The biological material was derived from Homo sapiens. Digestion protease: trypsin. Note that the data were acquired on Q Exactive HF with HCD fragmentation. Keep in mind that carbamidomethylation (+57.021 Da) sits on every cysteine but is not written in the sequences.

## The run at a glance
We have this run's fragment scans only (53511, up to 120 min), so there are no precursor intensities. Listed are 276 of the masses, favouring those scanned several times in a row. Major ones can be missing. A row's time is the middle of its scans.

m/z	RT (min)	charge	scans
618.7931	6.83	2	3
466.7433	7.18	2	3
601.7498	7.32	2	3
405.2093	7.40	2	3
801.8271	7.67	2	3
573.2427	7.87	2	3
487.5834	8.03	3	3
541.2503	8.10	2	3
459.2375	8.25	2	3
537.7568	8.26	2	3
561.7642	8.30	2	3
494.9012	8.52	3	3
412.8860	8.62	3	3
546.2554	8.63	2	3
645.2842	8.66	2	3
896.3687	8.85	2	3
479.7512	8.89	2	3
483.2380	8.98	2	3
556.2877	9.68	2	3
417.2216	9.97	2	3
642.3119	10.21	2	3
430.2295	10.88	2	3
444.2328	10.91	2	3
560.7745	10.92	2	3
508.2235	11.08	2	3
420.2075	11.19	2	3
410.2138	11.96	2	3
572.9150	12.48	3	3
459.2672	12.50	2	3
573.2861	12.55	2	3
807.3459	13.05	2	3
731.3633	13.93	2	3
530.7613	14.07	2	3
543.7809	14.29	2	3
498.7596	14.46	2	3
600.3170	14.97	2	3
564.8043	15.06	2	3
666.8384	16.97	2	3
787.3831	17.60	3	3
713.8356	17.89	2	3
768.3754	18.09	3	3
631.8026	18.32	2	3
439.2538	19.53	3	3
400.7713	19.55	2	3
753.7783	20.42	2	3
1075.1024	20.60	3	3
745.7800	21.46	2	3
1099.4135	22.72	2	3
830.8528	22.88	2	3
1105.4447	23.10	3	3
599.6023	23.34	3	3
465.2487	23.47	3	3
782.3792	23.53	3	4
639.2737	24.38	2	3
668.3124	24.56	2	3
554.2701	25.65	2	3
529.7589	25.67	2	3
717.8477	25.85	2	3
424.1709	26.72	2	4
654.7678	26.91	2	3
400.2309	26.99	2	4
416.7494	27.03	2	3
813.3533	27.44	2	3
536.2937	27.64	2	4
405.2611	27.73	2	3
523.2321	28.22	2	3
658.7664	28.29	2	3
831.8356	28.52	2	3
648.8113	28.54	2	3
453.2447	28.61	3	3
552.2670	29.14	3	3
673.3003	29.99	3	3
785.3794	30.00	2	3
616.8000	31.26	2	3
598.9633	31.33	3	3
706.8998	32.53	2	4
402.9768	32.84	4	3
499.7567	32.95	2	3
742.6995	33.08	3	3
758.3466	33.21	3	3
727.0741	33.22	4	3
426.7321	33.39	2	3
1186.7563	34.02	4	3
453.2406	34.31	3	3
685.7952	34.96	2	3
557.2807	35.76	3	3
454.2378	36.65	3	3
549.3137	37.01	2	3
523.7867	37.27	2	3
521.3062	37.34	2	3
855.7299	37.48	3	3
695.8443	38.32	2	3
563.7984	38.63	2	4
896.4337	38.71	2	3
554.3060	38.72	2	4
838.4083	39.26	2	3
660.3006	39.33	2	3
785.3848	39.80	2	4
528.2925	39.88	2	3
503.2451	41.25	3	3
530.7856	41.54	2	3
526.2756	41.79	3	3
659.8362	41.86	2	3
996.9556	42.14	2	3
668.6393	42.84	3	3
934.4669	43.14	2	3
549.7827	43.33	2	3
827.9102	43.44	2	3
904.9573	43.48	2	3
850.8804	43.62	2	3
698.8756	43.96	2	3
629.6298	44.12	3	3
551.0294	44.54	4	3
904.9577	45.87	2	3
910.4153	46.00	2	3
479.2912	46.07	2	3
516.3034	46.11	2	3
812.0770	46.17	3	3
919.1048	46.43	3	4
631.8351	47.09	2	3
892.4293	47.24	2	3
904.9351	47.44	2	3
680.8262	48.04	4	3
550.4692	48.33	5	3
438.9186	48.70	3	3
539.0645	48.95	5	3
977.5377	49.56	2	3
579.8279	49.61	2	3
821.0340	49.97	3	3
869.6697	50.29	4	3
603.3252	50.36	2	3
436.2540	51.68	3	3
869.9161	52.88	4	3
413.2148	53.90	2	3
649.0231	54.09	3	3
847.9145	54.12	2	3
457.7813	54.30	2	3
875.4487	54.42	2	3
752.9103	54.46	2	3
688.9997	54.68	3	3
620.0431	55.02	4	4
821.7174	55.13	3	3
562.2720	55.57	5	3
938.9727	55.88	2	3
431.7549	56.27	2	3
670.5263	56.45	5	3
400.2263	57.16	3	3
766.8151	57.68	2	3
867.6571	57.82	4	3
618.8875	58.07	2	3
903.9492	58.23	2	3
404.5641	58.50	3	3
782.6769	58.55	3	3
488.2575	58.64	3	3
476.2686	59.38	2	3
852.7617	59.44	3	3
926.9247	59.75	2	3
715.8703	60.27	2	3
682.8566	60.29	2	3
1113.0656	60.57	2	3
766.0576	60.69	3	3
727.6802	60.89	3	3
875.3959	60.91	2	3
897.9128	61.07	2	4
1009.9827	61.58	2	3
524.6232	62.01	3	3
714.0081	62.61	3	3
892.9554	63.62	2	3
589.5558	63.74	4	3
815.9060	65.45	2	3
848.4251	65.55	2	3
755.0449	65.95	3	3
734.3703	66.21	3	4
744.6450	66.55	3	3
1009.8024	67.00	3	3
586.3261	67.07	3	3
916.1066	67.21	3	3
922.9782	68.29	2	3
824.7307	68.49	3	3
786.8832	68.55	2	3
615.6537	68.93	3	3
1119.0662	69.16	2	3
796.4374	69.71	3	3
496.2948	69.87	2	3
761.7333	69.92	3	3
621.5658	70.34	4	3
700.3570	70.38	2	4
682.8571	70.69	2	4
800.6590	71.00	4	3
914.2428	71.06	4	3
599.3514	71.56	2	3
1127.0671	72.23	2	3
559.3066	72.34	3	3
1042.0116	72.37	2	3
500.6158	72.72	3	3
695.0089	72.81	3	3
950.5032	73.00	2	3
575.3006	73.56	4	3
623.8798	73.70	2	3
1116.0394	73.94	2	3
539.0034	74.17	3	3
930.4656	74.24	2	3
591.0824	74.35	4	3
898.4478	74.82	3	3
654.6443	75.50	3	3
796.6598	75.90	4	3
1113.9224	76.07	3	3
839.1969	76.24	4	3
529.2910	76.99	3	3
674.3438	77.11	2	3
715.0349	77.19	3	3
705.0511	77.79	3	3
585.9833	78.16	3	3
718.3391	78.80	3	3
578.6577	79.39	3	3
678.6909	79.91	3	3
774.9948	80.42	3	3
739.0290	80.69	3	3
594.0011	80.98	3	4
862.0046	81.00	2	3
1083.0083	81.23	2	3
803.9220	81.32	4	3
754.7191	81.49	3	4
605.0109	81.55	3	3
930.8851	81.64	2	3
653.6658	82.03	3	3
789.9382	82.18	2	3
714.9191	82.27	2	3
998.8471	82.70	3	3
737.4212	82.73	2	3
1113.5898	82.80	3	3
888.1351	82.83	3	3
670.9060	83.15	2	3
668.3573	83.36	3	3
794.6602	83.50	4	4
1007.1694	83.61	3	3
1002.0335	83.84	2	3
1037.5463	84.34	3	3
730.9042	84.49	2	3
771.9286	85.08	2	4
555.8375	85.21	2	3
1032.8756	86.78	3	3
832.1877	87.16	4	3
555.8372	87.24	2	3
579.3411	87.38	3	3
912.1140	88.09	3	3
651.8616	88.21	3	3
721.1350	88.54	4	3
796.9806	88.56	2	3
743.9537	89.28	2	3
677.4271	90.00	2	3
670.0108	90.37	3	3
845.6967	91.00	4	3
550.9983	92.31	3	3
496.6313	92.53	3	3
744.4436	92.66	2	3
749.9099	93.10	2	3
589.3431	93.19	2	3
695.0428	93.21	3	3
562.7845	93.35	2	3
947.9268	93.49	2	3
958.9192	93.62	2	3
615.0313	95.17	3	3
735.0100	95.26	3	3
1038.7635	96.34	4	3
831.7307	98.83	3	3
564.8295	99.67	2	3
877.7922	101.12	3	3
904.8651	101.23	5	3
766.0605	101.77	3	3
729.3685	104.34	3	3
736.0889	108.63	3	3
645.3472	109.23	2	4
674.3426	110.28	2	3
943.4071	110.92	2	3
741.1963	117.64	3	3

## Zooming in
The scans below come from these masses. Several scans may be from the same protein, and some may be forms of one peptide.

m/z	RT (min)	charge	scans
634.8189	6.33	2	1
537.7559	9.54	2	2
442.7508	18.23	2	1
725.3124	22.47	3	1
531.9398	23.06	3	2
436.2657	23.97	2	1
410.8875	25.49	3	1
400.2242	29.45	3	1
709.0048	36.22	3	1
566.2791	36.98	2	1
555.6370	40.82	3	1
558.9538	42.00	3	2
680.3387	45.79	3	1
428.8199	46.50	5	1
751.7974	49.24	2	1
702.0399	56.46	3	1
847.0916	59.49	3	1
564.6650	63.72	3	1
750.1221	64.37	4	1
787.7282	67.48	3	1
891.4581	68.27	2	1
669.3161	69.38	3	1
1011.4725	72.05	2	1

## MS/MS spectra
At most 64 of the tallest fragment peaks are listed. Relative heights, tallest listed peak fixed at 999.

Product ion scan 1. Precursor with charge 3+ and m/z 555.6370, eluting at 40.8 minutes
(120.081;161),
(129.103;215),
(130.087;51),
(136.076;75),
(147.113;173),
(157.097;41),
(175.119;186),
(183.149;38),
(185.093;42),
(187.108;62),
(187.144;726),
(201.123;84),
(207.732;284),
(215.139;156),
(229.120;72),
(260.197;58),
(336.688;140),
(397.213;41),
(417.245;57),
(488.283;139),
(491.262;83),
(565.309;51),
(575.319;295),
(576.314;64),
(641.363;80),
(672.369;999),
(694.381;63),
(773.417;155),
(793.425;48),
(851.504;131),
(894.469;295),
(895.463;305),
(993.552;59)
Assigned peaks: y1 at 175.119, y3 at 417.245, y4 at 488.283, y5 at 575.319, y6 at 672.369, y6^2 at 336.688, y7 at 773.417, b5 at 565.309, b7 at 793.425, b7^2 at 397.213, b9 at 993.552
Leading candidate: DKHALLDVTPSAIER
How sure: very strong, 99%
Source protein: Tight junction protein ZO-3 (TJP3, O95049)

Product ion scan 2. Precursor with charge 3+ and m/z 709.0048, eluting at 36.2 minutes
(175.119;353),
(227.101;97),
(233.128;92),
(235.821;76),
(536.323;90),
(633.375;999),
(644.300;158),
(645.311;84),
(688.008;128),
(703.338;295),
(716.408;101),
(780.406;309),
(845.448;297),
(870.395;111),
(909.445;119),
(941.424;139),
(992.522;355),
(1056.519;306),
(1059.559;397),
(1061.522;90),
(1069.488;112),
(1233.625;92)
Assigned peaks: y1 at 175.119, y4 at 536.323, y5 at 633.375, y6 at 780.406, y7 at 909.445, y8 at 1056.519, b5 at 644.300, b7 at 870.395, b8 at 941.424, b9 at 1069.488, y6-CH4SO at 716.408, y7-CH4SO at 845.448, y8-CH4SO at 992.522, internal-PE at 227.101
Leading candidate: EKDRDPEAQFEM(ox)PYVVR
How sure: very strong, 99%
Source protein: Protein arginine N-methyltransferase 5 (PRMT5, O14744)

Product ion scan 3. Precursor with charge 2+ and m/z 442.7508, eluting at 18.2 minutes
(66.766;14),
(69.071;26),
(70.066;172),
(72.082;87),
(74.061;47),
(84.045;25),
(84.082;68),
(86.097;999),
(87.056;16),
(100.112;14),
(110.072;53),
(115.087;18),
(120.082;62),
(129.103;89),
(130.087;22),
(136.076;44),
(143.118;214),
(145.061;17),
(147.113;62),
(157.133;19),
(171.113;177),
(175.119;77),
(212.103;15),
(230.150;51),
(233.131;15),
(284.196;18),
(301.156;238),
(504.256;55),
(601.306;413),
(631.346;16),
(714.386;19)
Assigned peaks: y1 at 175.119, y4 at 504.256, y5 at 601.306, y5^2 at 301.156, y6 at 714.386, b2 at 171.113, b3 at 284.196, a2 at 143.118, internal-PN at 212.103, imm(P) at 70.066, imm(Q-NH3) at 84.045, imm(L/I) at 86.097, imm(N) at 87.056
Leading candidate: GIIPNQSR
How sure: very strong, 98%
Source protein: Tight junction protein ZO-3 (TJP3, O95049)

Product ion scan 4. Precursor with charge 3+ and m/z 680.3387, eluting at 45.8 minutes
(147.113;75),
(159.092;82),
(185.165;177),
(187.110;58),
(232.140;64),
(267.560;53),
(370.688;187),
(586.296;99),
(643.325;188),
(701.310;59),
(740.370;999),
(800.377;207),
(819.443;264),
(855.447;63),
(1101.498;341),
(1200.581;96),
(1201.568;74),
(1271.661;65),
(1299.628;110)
Assigned peaks: y2 at 232.140, y6 at 586.296, y7 at 643.325, y8 at 740.370, y8^2 at 370.688, b7 at 701.310, b8 at 800.377, b11 at 1101.498, b12 at 1200.581, b13 at 1299.628, internal-VS at 187.110
Leading candidate: DRPGGSMVVSDVVPGGPAEGR
How sure: strong, 90%
Source protein: Tight junction protein ZO-3 (TJP3, O95049)

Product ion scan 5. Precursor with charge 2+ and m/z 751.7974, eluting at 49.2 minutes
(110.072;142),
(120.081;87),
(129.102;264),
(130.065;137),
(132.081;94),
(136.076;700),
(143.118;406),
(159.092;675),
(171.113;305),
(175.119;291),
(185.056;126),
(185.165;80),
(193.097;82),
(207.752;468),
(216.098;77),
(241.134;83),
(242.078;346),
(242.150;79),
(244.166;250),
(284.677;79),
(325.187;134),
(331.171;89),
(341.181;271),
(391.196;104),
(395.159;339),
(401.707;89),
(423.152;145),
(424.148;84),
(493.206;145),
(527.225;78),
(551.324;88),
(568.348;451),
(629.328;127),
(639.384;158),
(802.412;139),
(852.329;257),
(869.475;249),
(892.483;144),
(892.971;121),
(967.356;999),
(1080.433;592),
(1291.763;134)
Assigned peaks: y1 at 175.119, y3 at 391.196, y6 at 852.329, y7 at 967.356, y8 at 1080.433, b4 at 423.152, b2-H2O at 185.056, b3-H2O at 242.078, a4 at 395.159, imm(Y) at 136.076, imm(W) at 159.092
Leading candidate: DSGYIDCWDSER
How sure: strong, 90%
Source protein: LIM and calponin homology domains-containing protein 1 (LIMCH1, Q9UPQ0)

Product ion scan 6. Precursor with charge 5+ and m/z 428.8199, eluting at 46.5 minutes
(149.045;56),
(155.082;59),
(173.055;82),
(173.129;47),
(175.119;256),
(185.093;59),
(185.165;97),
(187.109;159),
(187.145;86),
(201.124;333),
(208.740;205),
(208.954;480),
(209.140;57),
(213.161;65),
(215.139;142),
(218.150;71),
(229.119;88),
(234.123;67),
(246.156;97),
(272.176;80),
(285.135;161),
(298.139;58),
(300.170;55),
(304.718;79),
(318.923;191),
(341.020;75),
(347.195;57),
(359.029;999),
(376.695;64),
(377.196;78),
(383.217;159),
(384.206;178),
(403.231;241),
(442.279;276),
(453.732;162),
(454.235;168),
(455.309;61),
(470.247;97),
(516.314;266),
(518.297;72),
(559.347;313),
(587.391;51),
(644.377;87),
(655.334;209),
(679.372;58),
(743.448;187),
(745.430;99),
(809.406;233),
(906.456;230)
Assigned peaks: y1 at 175.119, y2 at 246.156, y3 at 383.217, y4 at 470.247, y6 at 655.334, y7^2 at 376.695, y8 at 809.406, y9 at 906.456, y9^2 at 453.732, b2 at 173.055, internal-VFH at 384.206, y9^2+i at 454.235
Leading candidate: GDVFHVLDTLHPGPGQSHAR
How sure: strong, 90%
Source protein: Tight junction protein ZO-3 (TJP3, O95049)

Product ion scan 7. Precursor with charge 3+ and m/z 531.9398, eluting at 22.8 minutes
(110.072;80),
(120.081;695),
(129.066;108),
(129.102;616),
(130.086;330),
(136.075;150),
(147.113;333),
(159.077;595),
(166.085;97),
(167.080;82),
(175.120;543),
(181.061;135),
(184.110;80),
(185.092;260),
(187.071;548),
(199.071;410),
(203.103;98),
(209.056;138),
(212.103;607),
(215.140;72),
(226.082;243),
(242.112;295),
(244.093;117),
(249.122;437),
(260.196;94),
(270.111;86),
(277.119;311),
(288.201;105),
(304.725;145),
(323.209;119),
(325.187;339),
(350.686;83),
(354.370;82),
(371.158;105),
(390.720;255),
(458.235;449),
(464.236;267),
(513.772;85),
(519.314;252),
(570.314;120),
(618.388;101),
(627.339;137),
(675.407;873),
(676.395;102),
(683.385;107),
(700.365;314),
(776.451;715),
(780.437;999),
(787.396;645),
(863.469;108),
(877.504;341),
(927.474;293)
Assigned peaks: y1 at 175.120, y4 at 458.235, y6 at 683.385, y7 at 780.437, y7^2 at 390.720, y8 at 927.474, y8^2 at 464.236, y9^2 at 513.772, y10^2 at 570.314, y11^2 at 627.339, b2 at 244.093, y8-CH4SO at 863.469, b2-H2O at 226.082, internal-PPK at 323.209, internal-PNL at 325.187
Leading candidate: ENPNLVM(ox)PPKPADR
How sure: very strong, 99%
Source protein: Protein flightless-1 homolog (FLII, Q13045)

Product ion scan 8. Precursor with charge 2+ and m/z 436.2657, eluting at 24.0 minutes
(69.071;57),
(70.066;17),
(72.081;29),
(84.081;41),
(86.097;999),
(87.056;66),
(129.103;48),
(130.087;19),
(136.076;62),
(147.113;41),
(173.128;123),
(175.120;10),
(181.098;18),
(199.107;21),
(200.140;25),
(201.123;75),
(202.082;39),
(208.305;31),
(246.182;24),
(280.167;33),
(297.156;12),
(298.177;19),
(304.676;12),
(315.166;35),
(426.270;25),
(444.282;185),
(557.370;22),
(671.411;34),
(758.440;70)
Assigned peaks: y1 at 147.113, y2 at 246.182, y4 at 444.282, y5 at 557.370, y6 at 671.411, y7 at 758.440, b2 at 201.123, b3 at 315.166, y1-H2O at 129.103, y1-NH3 at 130.087, y4-H2O at 426.270, b3-H2O at 297.156, a2 at 173.128, internal-PT-H2O at 181.098, internal-PT at 199.107, internal-SN at 202.082, internal-PTV-H2O at 280.167, internal-PTV at 298.177, imm(P) at 70.066, imm(V) at 72.081, imm(K-NH3) at 84.081, imm(L/I) at 86.097, imm(N) at 87.056
Leading candidate: ISNLPTVK
How sure: very strong, 99%
Source protein: Glutathione S-transferase A1 (GSTA1, P08263) (or a close relative)

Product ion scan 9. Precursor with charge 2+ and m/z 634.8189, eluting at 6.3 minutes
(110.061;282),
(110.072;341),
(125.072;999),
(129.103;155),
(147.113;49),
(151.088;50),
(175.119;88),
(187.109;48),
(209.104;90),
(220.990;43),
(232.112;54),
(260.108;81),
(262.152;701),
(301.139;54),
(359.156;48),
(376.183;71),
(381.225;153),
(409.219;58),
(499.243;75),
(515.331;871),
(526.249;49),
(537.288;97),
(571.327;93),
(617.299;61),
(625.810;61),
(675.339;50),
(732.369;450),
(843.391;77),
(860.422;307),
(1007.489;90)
Assigned peaks: y1 at 175.119, y2 at 262.152, y6 at 675.339, y7 at 732.369, y8 at 860.422, y9^2 at 499.243, b4 at 409.219, b5 at 537.288, b10 at 1007.489, y8-NH3 at 843.391, y10-NH3^2 at 526.249, a4 at 381.225, p-H2O^2 at 625.810, internal-AH at 209.104, imm(H) at 110.072
Leading candidate: ISAHQGAQVDSR
How sure: very strong, 99%
Source protein: Tight junction protein ZO-3 (TJP3, O95049)

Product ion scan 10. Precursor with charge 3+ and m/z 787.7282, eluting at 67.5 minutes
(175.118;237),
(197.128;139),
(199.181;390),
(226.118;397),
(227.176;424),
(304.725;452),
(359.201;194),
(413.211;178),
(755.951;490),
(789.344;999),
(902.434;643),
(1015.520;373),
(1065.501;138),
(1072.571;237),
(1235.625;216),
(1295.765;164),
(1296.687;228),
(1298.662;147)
Assigned peaks: y1 at 175.118, y7 at 789.344, y8 at 902.434, y9 at 1015.520, y12 at 1296.687, b10 at 1065.501, internal-LL-CO at 199.181, internal-PQ at 226.118, internal-LL at 227.176
Leading candidate: EAQDLGPEPQPALLLGQQEGDR
How sure: weak, 60%
Source protein: Sphingomyelin phosphodiesterase 2 (SMPD2, O60906), if the peptide is right

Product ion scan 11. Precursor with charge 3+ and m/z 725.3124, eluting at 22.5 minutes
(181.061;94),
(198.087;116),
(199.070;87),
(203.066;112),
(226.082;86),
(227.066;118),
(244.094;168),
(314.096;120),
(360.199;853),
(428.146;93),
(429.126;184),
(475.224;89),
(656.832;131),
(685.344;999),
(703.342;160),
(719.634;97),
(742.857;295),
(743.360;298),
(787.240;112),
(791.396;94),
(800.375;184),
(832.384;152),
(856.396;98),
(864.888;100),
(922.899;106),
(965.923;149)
Assigned peaks: y3 at 360.199, y4 at 475.224, y6 at 703.342, y7 at 832.384, y11^2 at 656.832, y12^2 at 685.344, y13^2 at 742.857, y14^2 at 800.375, y15^2 at 864.888, y17^2 at 965.923, b2 at 244.094, b2-H2O at 226.082, b2-NH3 at 227.066, b3-NH3 at 314.096, b4-H2O at 428.146, b4-NH3 at 429.126, b7-H2O at 787.240, p-NH3^3 at 719.634, internal-DS at 203.066, y13^2+i at 743.360
Leading candidate: QDSDEDDGPQRVEEVDQGR
How sure: very strong, 99%
Source protein: Tight junction protein ZO-3 (TJP3, O95049)

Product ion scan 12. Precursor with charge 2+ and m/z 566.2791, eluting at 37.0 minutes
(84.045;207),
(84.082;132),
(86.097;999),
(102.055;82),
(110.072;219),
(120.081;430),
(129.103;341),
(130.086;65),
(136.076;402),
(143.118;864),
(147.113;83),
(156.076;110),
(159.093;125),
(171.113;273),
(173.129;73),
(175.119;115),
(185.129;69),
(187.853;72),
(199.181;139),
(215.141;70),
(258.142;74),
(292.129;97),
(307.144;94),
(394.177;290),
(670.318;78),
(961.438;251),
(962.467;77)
Assigned peaks: y1 at 147.113, y2 at 307.144, y3 at 394.177, y5 at 670.318, y8 at 961.438, b2 at 171.113, b3 at 258.142, y1-H2O at 129.103, y1-NH3 at 130.086, a2 at 143.118, internal-SGF at 292.129, imm(K-NH3) at 84.082, imm(L/I) at 86.097, imm(F) at 120.081, imm(Y) at 136.076
Leading candidate: AVSGFYISCK
How sure: very strong, 99%
Source protein: Sphingomyelin phosphodiesterase 2 (SMPD2, O60906)

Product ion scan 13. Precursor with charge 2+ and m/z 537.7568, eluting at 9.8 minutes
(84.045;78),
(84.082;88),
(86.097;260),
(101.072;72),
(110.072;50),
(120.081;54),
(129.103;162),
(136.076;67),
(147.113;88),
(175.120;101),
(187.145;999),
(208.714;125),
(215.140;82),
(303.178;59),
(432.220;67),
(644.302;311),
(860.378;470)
Assigned peaks: y1 at 175.120, y2 at 303.178, y3 at 432.220, y5 at 644.302, y7 at 860.378, b2 at 215.140, a2 at 187.145, imm(E-H2O) at 84.045, imm(L/I) at 86.097, imm(Q) at 101.072
Leading candidate: TISEPDEQR
How sure: very strong, 99%
Source protein: Tight junction protein ZO-3 (TJP3, O95049)

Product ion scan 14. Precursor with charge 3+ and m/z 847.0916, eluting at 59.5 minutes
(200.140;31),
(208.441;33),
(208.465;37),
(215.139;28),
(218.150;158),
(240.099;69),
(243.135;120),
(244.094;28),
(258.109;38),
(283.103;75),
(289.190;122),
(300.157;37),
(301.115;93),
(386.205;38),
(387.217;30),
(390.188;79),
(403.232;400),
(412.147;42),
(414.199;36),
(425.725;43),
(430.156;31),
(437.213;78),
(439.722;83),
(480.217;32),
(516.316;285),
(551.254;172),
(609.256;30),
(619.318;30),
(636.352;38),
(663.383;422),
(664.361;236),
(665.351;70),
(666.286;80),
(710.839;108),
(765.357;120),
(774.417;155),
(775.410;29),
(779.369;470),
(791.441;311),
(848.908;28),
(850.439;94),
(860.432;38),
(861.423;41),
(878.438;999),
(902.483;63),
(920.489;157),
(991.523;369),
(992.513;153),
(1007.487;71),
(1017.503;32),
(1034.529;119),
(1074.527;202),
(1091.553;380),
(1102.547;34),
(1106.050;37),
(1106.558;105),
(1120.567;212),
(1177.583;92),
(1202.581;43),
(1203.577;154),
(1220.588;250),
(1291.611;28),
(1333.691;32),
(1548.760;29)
Assigned peaks: y8 at 878.438, y8^2 at 439.722, y9 at 991.523, y16^2 at 860.432, b3 at 386.205, b12^2 at 710.839, y8-NH3 at 861.423, y11-NH3 at 1102.547
Leading candidate: (ac)-MLVETGFCRVGQAGLELLSSSDK
How sure: weak, 55%
Source protein: Putative uncharacterized protein FLJ45256 (Q6ZSR6), if the peptide is right

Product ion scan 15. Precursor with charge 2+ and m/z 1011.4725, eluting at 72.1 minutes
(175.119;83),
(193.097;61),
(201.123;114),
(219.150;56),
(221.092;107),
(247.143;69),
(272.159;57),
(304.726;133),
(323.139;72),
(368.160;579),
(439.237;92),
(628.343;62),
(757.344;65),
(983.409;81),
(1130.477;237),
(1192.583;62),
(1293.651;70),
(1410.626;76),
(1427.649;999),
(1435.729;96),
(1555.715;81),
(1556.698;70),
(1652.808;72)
Assigned peaks: y1 at 175.119, y8 at 983.409, y9 at 1130.477, y12 at 1427.649, b2 at 221.092, b3 at 368.160, y12-NH3 at 1410.626, a2 at 193.097, internal-TV at 201.123, internal-FV-CO at 219.150, internal-FV at 247.143
Leading candidate: GYFVQPTVFSNVTDEM(diox)R
How sure: very weak, 35%
Source protein: Aldehyde dehydrogenase 1A1 (ALDH1A1, P00352), if the peptide is right

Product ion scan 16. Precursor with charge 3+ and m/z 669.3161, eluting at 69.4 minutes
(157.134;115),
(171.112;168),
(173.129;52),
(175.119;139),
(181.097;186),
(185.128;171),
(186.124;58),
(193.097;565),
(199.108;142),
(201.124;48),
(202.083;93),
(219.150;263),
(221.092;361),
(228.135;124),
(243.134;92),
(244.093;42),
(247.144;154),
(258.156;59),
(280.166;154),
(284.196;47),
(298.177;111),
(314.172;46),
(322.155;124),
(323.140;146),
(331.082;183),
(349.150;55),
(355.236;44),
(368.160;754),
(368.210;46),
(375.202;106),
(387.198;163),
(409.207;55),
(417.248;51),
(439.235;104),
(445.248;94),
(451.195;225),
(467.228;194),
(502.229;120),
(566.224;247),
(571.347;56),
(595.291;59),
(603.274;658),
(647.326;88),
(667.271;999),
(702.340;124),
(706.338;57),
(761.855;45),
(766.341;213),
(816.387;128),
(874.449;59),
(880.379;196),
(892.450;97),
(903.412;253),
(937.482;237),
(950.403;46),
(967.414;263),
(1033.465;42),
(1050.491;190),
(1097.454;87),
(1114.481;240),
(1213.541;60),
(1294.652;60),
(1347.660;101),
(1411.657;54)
Assigned peaks: y1 at 175.119, y2 at 322.155, y3 at 451.195, y4 at 566.224, y5 at 667.271, y6 at 766.341, y7 at 880.379, y8 at 967.414, y9 at 1114.481, y10 at 1213.541, y12 at 1411.657, y12^2 at 706.338, b2 at 221.092, b3 at 368.160, b4 at 467.228, b5 at 595.291, b8 at 892.450, y2-CH4SO at 258.156, y3-CH4SO at 387.198, y4-CH4SO at 502.229, y5-CH4SO at 603.274, y6-CH4SO at 702.340, y7-CH4SO at 816.387, y8-CH4SO at 903.412, y8-NH3 at 950.403, y9-CH4SO at 1050.491, y9-NH3 at 1097.454, y12-CH4SO at 1347.660, y13-NH3^2 at 761.855, b8-H2O at 874.449, a2 at 193.097, a4 at 439.235, internal-PT-CO at 171.112, internal-TV-CO at 173.129, internal-PT-H2O at 181.097, internal-PT at 199.108, internal-TV at 201.124, internal-SN at 202.083, internal-FV-CO at 219.150, internal-VQ at 228.135, internal-FV at 247.144, internal-PTV-H2O at 280.166, internal-PTV at 298.177, internal-FSN at 349.150, internal-FVQ at 375.202, internal-PTVF at 445.248
Leading candidate: GYFVQPTVFSNVTDEM(ox)R
How sure: very strong, 99%
Source protein: Aldehyde dehydrogenase 1A1 (ALDH1A1, P00352)

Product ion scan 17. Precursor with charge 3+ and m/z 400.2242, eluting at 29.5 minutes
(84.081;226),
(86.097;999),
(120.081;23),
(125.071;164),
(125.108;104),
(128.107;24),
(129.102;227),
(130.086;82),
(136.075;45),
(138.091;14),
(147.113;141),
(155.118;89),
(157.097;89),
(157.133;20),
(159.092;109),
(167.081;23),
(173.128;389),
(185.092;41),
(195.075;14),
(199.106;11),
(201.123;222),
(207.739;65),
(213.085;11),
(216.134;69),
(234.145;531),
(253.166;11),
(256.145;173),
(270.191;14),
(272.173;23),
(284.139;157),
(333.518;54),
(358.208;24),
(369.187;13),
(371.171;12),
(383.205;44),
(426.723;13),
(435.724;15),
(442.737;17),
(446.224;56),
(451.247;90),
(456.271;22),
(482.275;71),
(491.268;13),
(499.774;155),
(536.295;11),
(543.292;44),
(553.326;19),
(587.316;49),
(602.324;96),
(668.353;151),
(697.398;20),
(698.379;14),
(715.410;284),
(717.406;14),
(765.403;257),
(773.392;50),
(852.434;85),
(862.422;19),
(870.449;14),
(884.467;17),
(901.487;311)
Assigned peaks: y1 at 147.113, y2 at 234.145, y4 at 446.224, y5 at 602.324, y6 at 715.410, y6^2 at 358.208, y7 at 901.487, y7^2 at 451.247, y8^2 at 499.774, y8^3 at 333.518, y9^2 at 543.292, b2 at 201.123, y1-H2O at 129.102, y1-NH3 at 130.086, y2-H2O at 216.134, y6-H2O at 697.398, y6-NH3 at 698.379, y7-NH3 at 884.467, y7-NH3^2 at 442.737, a2 at 173.128, internal-SP-CO at 157.097, internal-SP-H2O at 167.081, internal-SP at 185.092, internal-PW-CO at 256.145, internal-IR at 270.191, internal-PW at 284.139, internal-RPD at 369.187, internal-SPW at 371.171, internal-WIR at 456.271, internal-IRPD at 482.275, internal-PWIR at 553.326, internal-PWIRPD at 765.403, imm(K-NH3) at 84.081, imm(L/I) at 86.097, imm(W) at 159.092
Leading candidate: LSPWIRPDSK
How sure: very strong, 99%
Source protein: Protein arginine N-methyltransferase 5 (PRMT5, O14744)

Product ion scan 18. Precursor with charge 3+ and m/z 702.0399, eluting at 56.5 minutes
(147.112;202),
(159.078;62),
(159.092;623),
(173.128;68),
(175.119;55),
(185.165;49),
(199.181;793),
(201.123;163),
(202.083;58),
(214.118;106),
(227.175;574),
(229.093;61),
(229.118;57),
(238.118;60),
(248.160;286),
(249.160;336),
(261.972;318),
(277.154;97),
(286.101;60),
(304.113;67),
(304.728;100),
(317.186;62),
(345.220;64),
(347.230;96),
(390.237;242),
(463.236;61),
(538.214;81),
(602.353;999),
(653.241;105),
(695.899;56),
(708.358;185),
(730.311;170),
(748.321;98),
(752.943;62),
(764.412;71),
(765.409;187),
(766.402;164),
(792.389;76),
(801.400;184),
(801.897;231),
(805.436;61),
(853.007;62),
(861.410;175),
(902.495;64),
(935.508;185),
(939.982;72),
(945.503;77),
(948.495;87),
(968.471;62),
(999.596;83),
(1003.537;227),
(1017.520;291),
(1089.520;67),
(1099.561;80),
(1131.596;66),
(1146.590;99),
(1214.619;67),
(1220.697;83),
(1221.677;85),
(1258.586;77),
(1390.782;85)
Assigned peaks: y1 at 147.112, y2 at 248.160, y3 at 347.230, y6 at 602.353, y9 at 902.495, y10 at 1003.537, y14^2 at 708.358, y15^2 at 801.400, b2 at 227.175, b3 at 390.237, y15-H2O^2 at 792.389, a2 at 199.181, internal-GT at 159.078, internal-TV-CO at 173.128, internal-TV at 201.123, internal-NS at 202.083, internal-LY-CO at 249.160, internal-LY at 277.154, internal-YLW at 463.236, imm(W) at 159.092, y15^2+i at 801.897
Leading candidate: LLYLWTSSHTNSVPGTVTK
How sure: very strong, 99%
Source protein: Phosphatidylinositol 4-phosphate 3-kinase C2 domain-containing subunit alpha (PIK3C2A, O00443)

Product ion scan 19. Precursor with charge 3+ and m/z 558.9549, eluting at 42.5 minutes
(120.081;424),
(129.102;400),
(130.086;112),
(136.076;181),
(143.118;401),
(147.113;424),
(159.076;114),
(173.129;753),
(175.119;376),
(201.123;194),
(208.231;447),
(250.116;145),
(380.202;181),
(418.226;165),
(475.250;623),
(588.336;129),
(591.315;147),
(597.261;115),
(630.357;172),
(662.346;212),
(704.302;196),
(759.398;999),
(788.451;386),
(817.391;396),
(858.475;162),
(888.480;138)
Assigned peaks: y1 at 175.119, y5 at 591.315, y6 at 662.346, y7 at 759.398, y7^2 at 380.202, y8 at 858.475, b6 at 704.302, b7 at 817.391
Leading candidate: DRGM(ox)VELVPASDTLR
How sure: strong, 90%
Source protein: Phosphatidylinositol 4-phosphate 3-kinase C2 domain-containing subunit alpha (PIK3C2A, O00443)

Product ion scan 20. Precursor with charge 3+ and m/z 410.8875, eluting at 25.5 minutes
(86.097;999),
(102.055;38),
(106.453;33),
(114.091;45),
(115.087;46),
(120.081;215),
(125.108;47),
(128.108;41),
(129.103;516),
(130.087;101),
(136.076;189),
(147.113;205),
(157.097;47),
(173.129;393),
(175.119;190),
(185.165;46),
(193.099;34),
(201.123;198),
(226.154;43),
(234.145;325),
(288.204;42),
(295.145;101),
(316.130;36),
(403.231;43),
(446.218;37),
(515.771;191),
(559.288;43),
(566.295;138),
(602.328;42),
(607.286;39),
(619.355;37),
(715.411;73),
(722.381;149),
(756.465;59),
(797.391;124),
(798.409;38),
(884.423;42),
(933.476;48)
Relative to scan 17, this peptide measures about 31.99 Da heavier. Shared peaks include scan 17's b2, y1, y2, y5 and y6. Moved by the same mass, divided by the ion's charge: that scan's y7 to 933.476, y8^2 to 515.771, y9^2 to 559.288.
Assigned peaks: y1 at 147.113, y2 at 234.145, y5 at 602.328, y6 at 715.411, y7 at 933.476, y8^2 at 515.771, y9^2 at 559.288, b2 at 201.123, y1-H2O at 129.103, y1-NH3 at 130.087, a2 at 173.129, internal-PW(diox) at 316.130, internal-PW(diox)IRPD at 797.391, imm(L/I) at 86.097
Leading candidate: LSPW(diox)IRPDSK
How sure: strong, 90%
Source protein: Protein arginine N-methyltransferase 5 (PRMT5, O14744)

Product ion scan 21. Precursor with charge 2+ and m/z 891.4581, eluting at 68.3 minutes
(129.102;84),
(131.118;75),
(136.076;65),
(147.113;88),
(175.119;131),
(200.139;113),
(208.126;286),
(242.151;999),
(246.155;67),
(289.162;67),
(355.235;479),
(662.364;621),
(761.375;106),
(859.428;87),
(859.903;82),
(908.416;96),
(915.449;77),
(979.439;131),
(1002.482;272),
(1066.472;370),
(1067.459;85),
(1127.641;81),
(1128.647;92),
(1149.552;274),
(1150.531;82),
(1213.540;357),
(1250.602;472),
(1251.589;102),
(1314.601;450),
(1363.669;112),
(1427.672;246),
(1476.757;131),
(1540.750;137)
Assigned peaks: y1 at 175.119, y2 at 246.155, y6 at 761.375, y7 at 908.416, y8 at 979.439, y9 at 1066.472, y10 at 1213.540, y11 at 1314.601, y12 at 1427.672, y13 at 1540.750, b2 at 242.151, b3 at 355.235, y8-CH4SO at 915.449, y9-CH4SO at 1002.482, y10-CH4SO at 1149.552, y12-CH4SO at 1363.669, y13-CH4SO at 1476.757
Leading candidate: LQLLTFSAM(ox)CQNLAR
How sure: very strong, 99%
Source protein: Phosphatidylinositol 4-phosphate 3-kinase C2 domain-containing subunit alpha (PIK3C2A, O00443)

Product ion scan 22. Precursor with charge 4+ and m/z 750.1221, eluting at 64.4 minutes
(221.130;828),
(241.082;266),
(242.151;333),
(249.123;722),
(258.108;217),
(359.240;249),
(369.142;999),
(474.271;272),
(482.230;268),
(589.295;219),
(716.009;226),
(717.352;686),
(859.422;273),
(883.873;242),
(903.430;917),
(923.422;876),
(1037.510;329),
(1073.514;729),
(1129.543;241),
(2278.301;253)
Assigned peaks: y3 at 359.240, y4 at 474.271, y5 at 589.295, y6 at 717.352, y7 at 903.430, y18^2 at 1129.543, b2 at 258.108, b2-NH3 at 241.082, b3-NH3 at 369.142, internal-QL at 242.151
Leading candidate: QEQLQLINNQLREEDDKWQDDLAR
How sure: strong, 90%
Source protein: LIM and calponin homology domains-containing protein 1 (LIMCH1, Q9UPQ0)

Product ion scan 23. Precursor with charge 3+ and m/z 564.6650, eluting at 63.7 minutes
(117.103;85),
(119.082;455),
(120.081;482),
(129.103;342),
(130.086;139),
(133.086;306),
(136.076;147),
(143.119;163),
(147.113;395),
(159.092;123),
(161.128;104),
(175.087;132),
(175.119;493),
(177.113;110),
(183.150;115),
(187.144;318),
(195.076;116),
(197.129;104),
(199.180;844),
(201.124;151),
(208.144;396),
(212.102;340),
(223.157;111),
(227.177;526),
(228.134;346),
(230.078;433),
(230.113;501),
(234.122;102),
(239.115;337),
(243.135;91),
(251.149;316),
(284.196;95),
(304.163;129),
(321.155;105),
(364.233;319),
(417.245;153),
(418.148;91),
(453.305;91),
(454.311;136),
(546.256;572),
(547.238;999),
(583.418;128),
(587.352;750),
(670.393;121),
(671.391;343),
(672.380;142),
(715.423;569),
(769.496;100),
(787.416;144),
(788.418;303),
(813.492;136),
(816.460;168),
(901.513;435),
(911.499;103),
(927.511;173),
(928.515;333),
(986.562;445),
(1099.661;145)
Assigned peaks: y1 at 175.119, y2 at 304.163, y3 at 417.245, y5 at 587.352, y6 at 715.423, y7 at 816.460, y9 at 986.562, y10 at 1099.661, b2 at 230.113, b2-H2O at 212.102, internal-LGL at 284.196, internal-LLH at 364.233
Leading candidate: TQLLHLGLTQGLIER
How sure: very strong, 99%
Source protein: Kelch domain-containing protein 10 (KLHDC10, Q6PID8)

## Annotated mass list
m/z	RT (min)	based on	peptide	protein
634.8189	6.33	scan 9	ISAHQGAQVDSR	TJP3
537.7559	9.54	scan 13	TISEPDEQR	TJP3
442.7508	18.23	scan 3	GIIPNQSR	TJP3
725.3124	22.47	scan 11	QDSDEDDGPQRVEEVDQGR	TJP3
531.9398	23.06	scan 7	ENPNLVM(ox)PPKPADR	FLII
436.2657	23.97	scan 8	ISNLPTVK	GSTA1 (or a close relative)
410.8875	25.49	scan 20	LSPW(diox)IRPDSK	PRMT5
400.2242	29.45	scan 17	LSPWIRPDSK	PRMT5
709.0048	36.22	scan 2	EKDRDPEAQFEM(ox)PYVVR	PRMT5
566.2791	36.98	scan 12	AVSGFYISCK	SMPD2
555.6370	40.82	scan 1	DKHALLDVTPSAIER	TJP3
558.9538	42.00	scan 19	DRGM(ox)VELVPASDTLR	PIK3C2A
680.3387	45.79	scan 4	DRPGGSMVVSDVVPGGPAEGR	TJP3
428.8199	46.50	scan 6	GDVFHVLDTLHPGPGQSHAR	TJP3
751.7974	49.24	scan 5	DSGYIDCWDSER	LIMCH1
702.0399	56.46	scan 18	LLYLWTSSHTNSVPGTVTK	PIK3C2A
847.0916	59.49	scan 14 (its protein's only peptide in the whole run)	(ac)-MLVETGFCRVGQAGLELLSSSDK (uncertain)	Putative uncharacterized protein FLJ45256 (Q6ZSR6), if the peptide is right (rests on one peptide)
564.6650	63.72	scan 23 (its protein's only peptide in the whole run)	TQLLHLGLTQGLIER	KLHDC10 (rests on one peptide)
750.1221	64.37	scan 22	QEQLQLINNQLREEDDKWQDDLAR	LIMCH1
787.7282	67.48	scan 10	EAQDLGPEPQPALLLGQQEGDR (uncertain)	SMPD2, if the peptide is right
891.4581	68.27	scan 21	LQLLTFSAM(ox)CQNLAR	PIK3C2A
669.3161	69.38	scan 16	GYFVQPTVFSNVTDEM(ox)R	ALDH1A1
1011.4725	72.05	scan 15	GYFVQPTVFSNVTDEM(diox)R (only a guess)	ALDH1A1, if the peptide is right

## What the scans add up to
- Scans 1, 3, 4, 6, 9, 11 and 13: 7 peptides of Tight junction protein ZO-3 (TJP3, O95049). These scans cover residues 31-51, 110-128, 344-352, 499-518, 537-544, 671-685 and 863-874 of its 919 residues.
- Scans 2, 17 and 20: 2 peptides of Protein arginine N-methyltransferase 5 (PRMT5, O14744). These scans cover residues 86-95 and 489-505 of its 637 residues.
- Scans 5 and 22: 2 peptides of LIM and calponin homology domains-containing protein 1 (LIMCH1, Q9UPQ0). These scans cover residues 176-187 and 347-370 of its 1083 residues.
- Scans 18, 19 and 21: 3 peptides of Phosphatidylinositol 4-phosphate 3-kinase C2 domain-containing subunit alpha (PIK3C2A, O00443). These scans cover residues 505-519, 808-826 and 1180-1194 of its 1686 residues.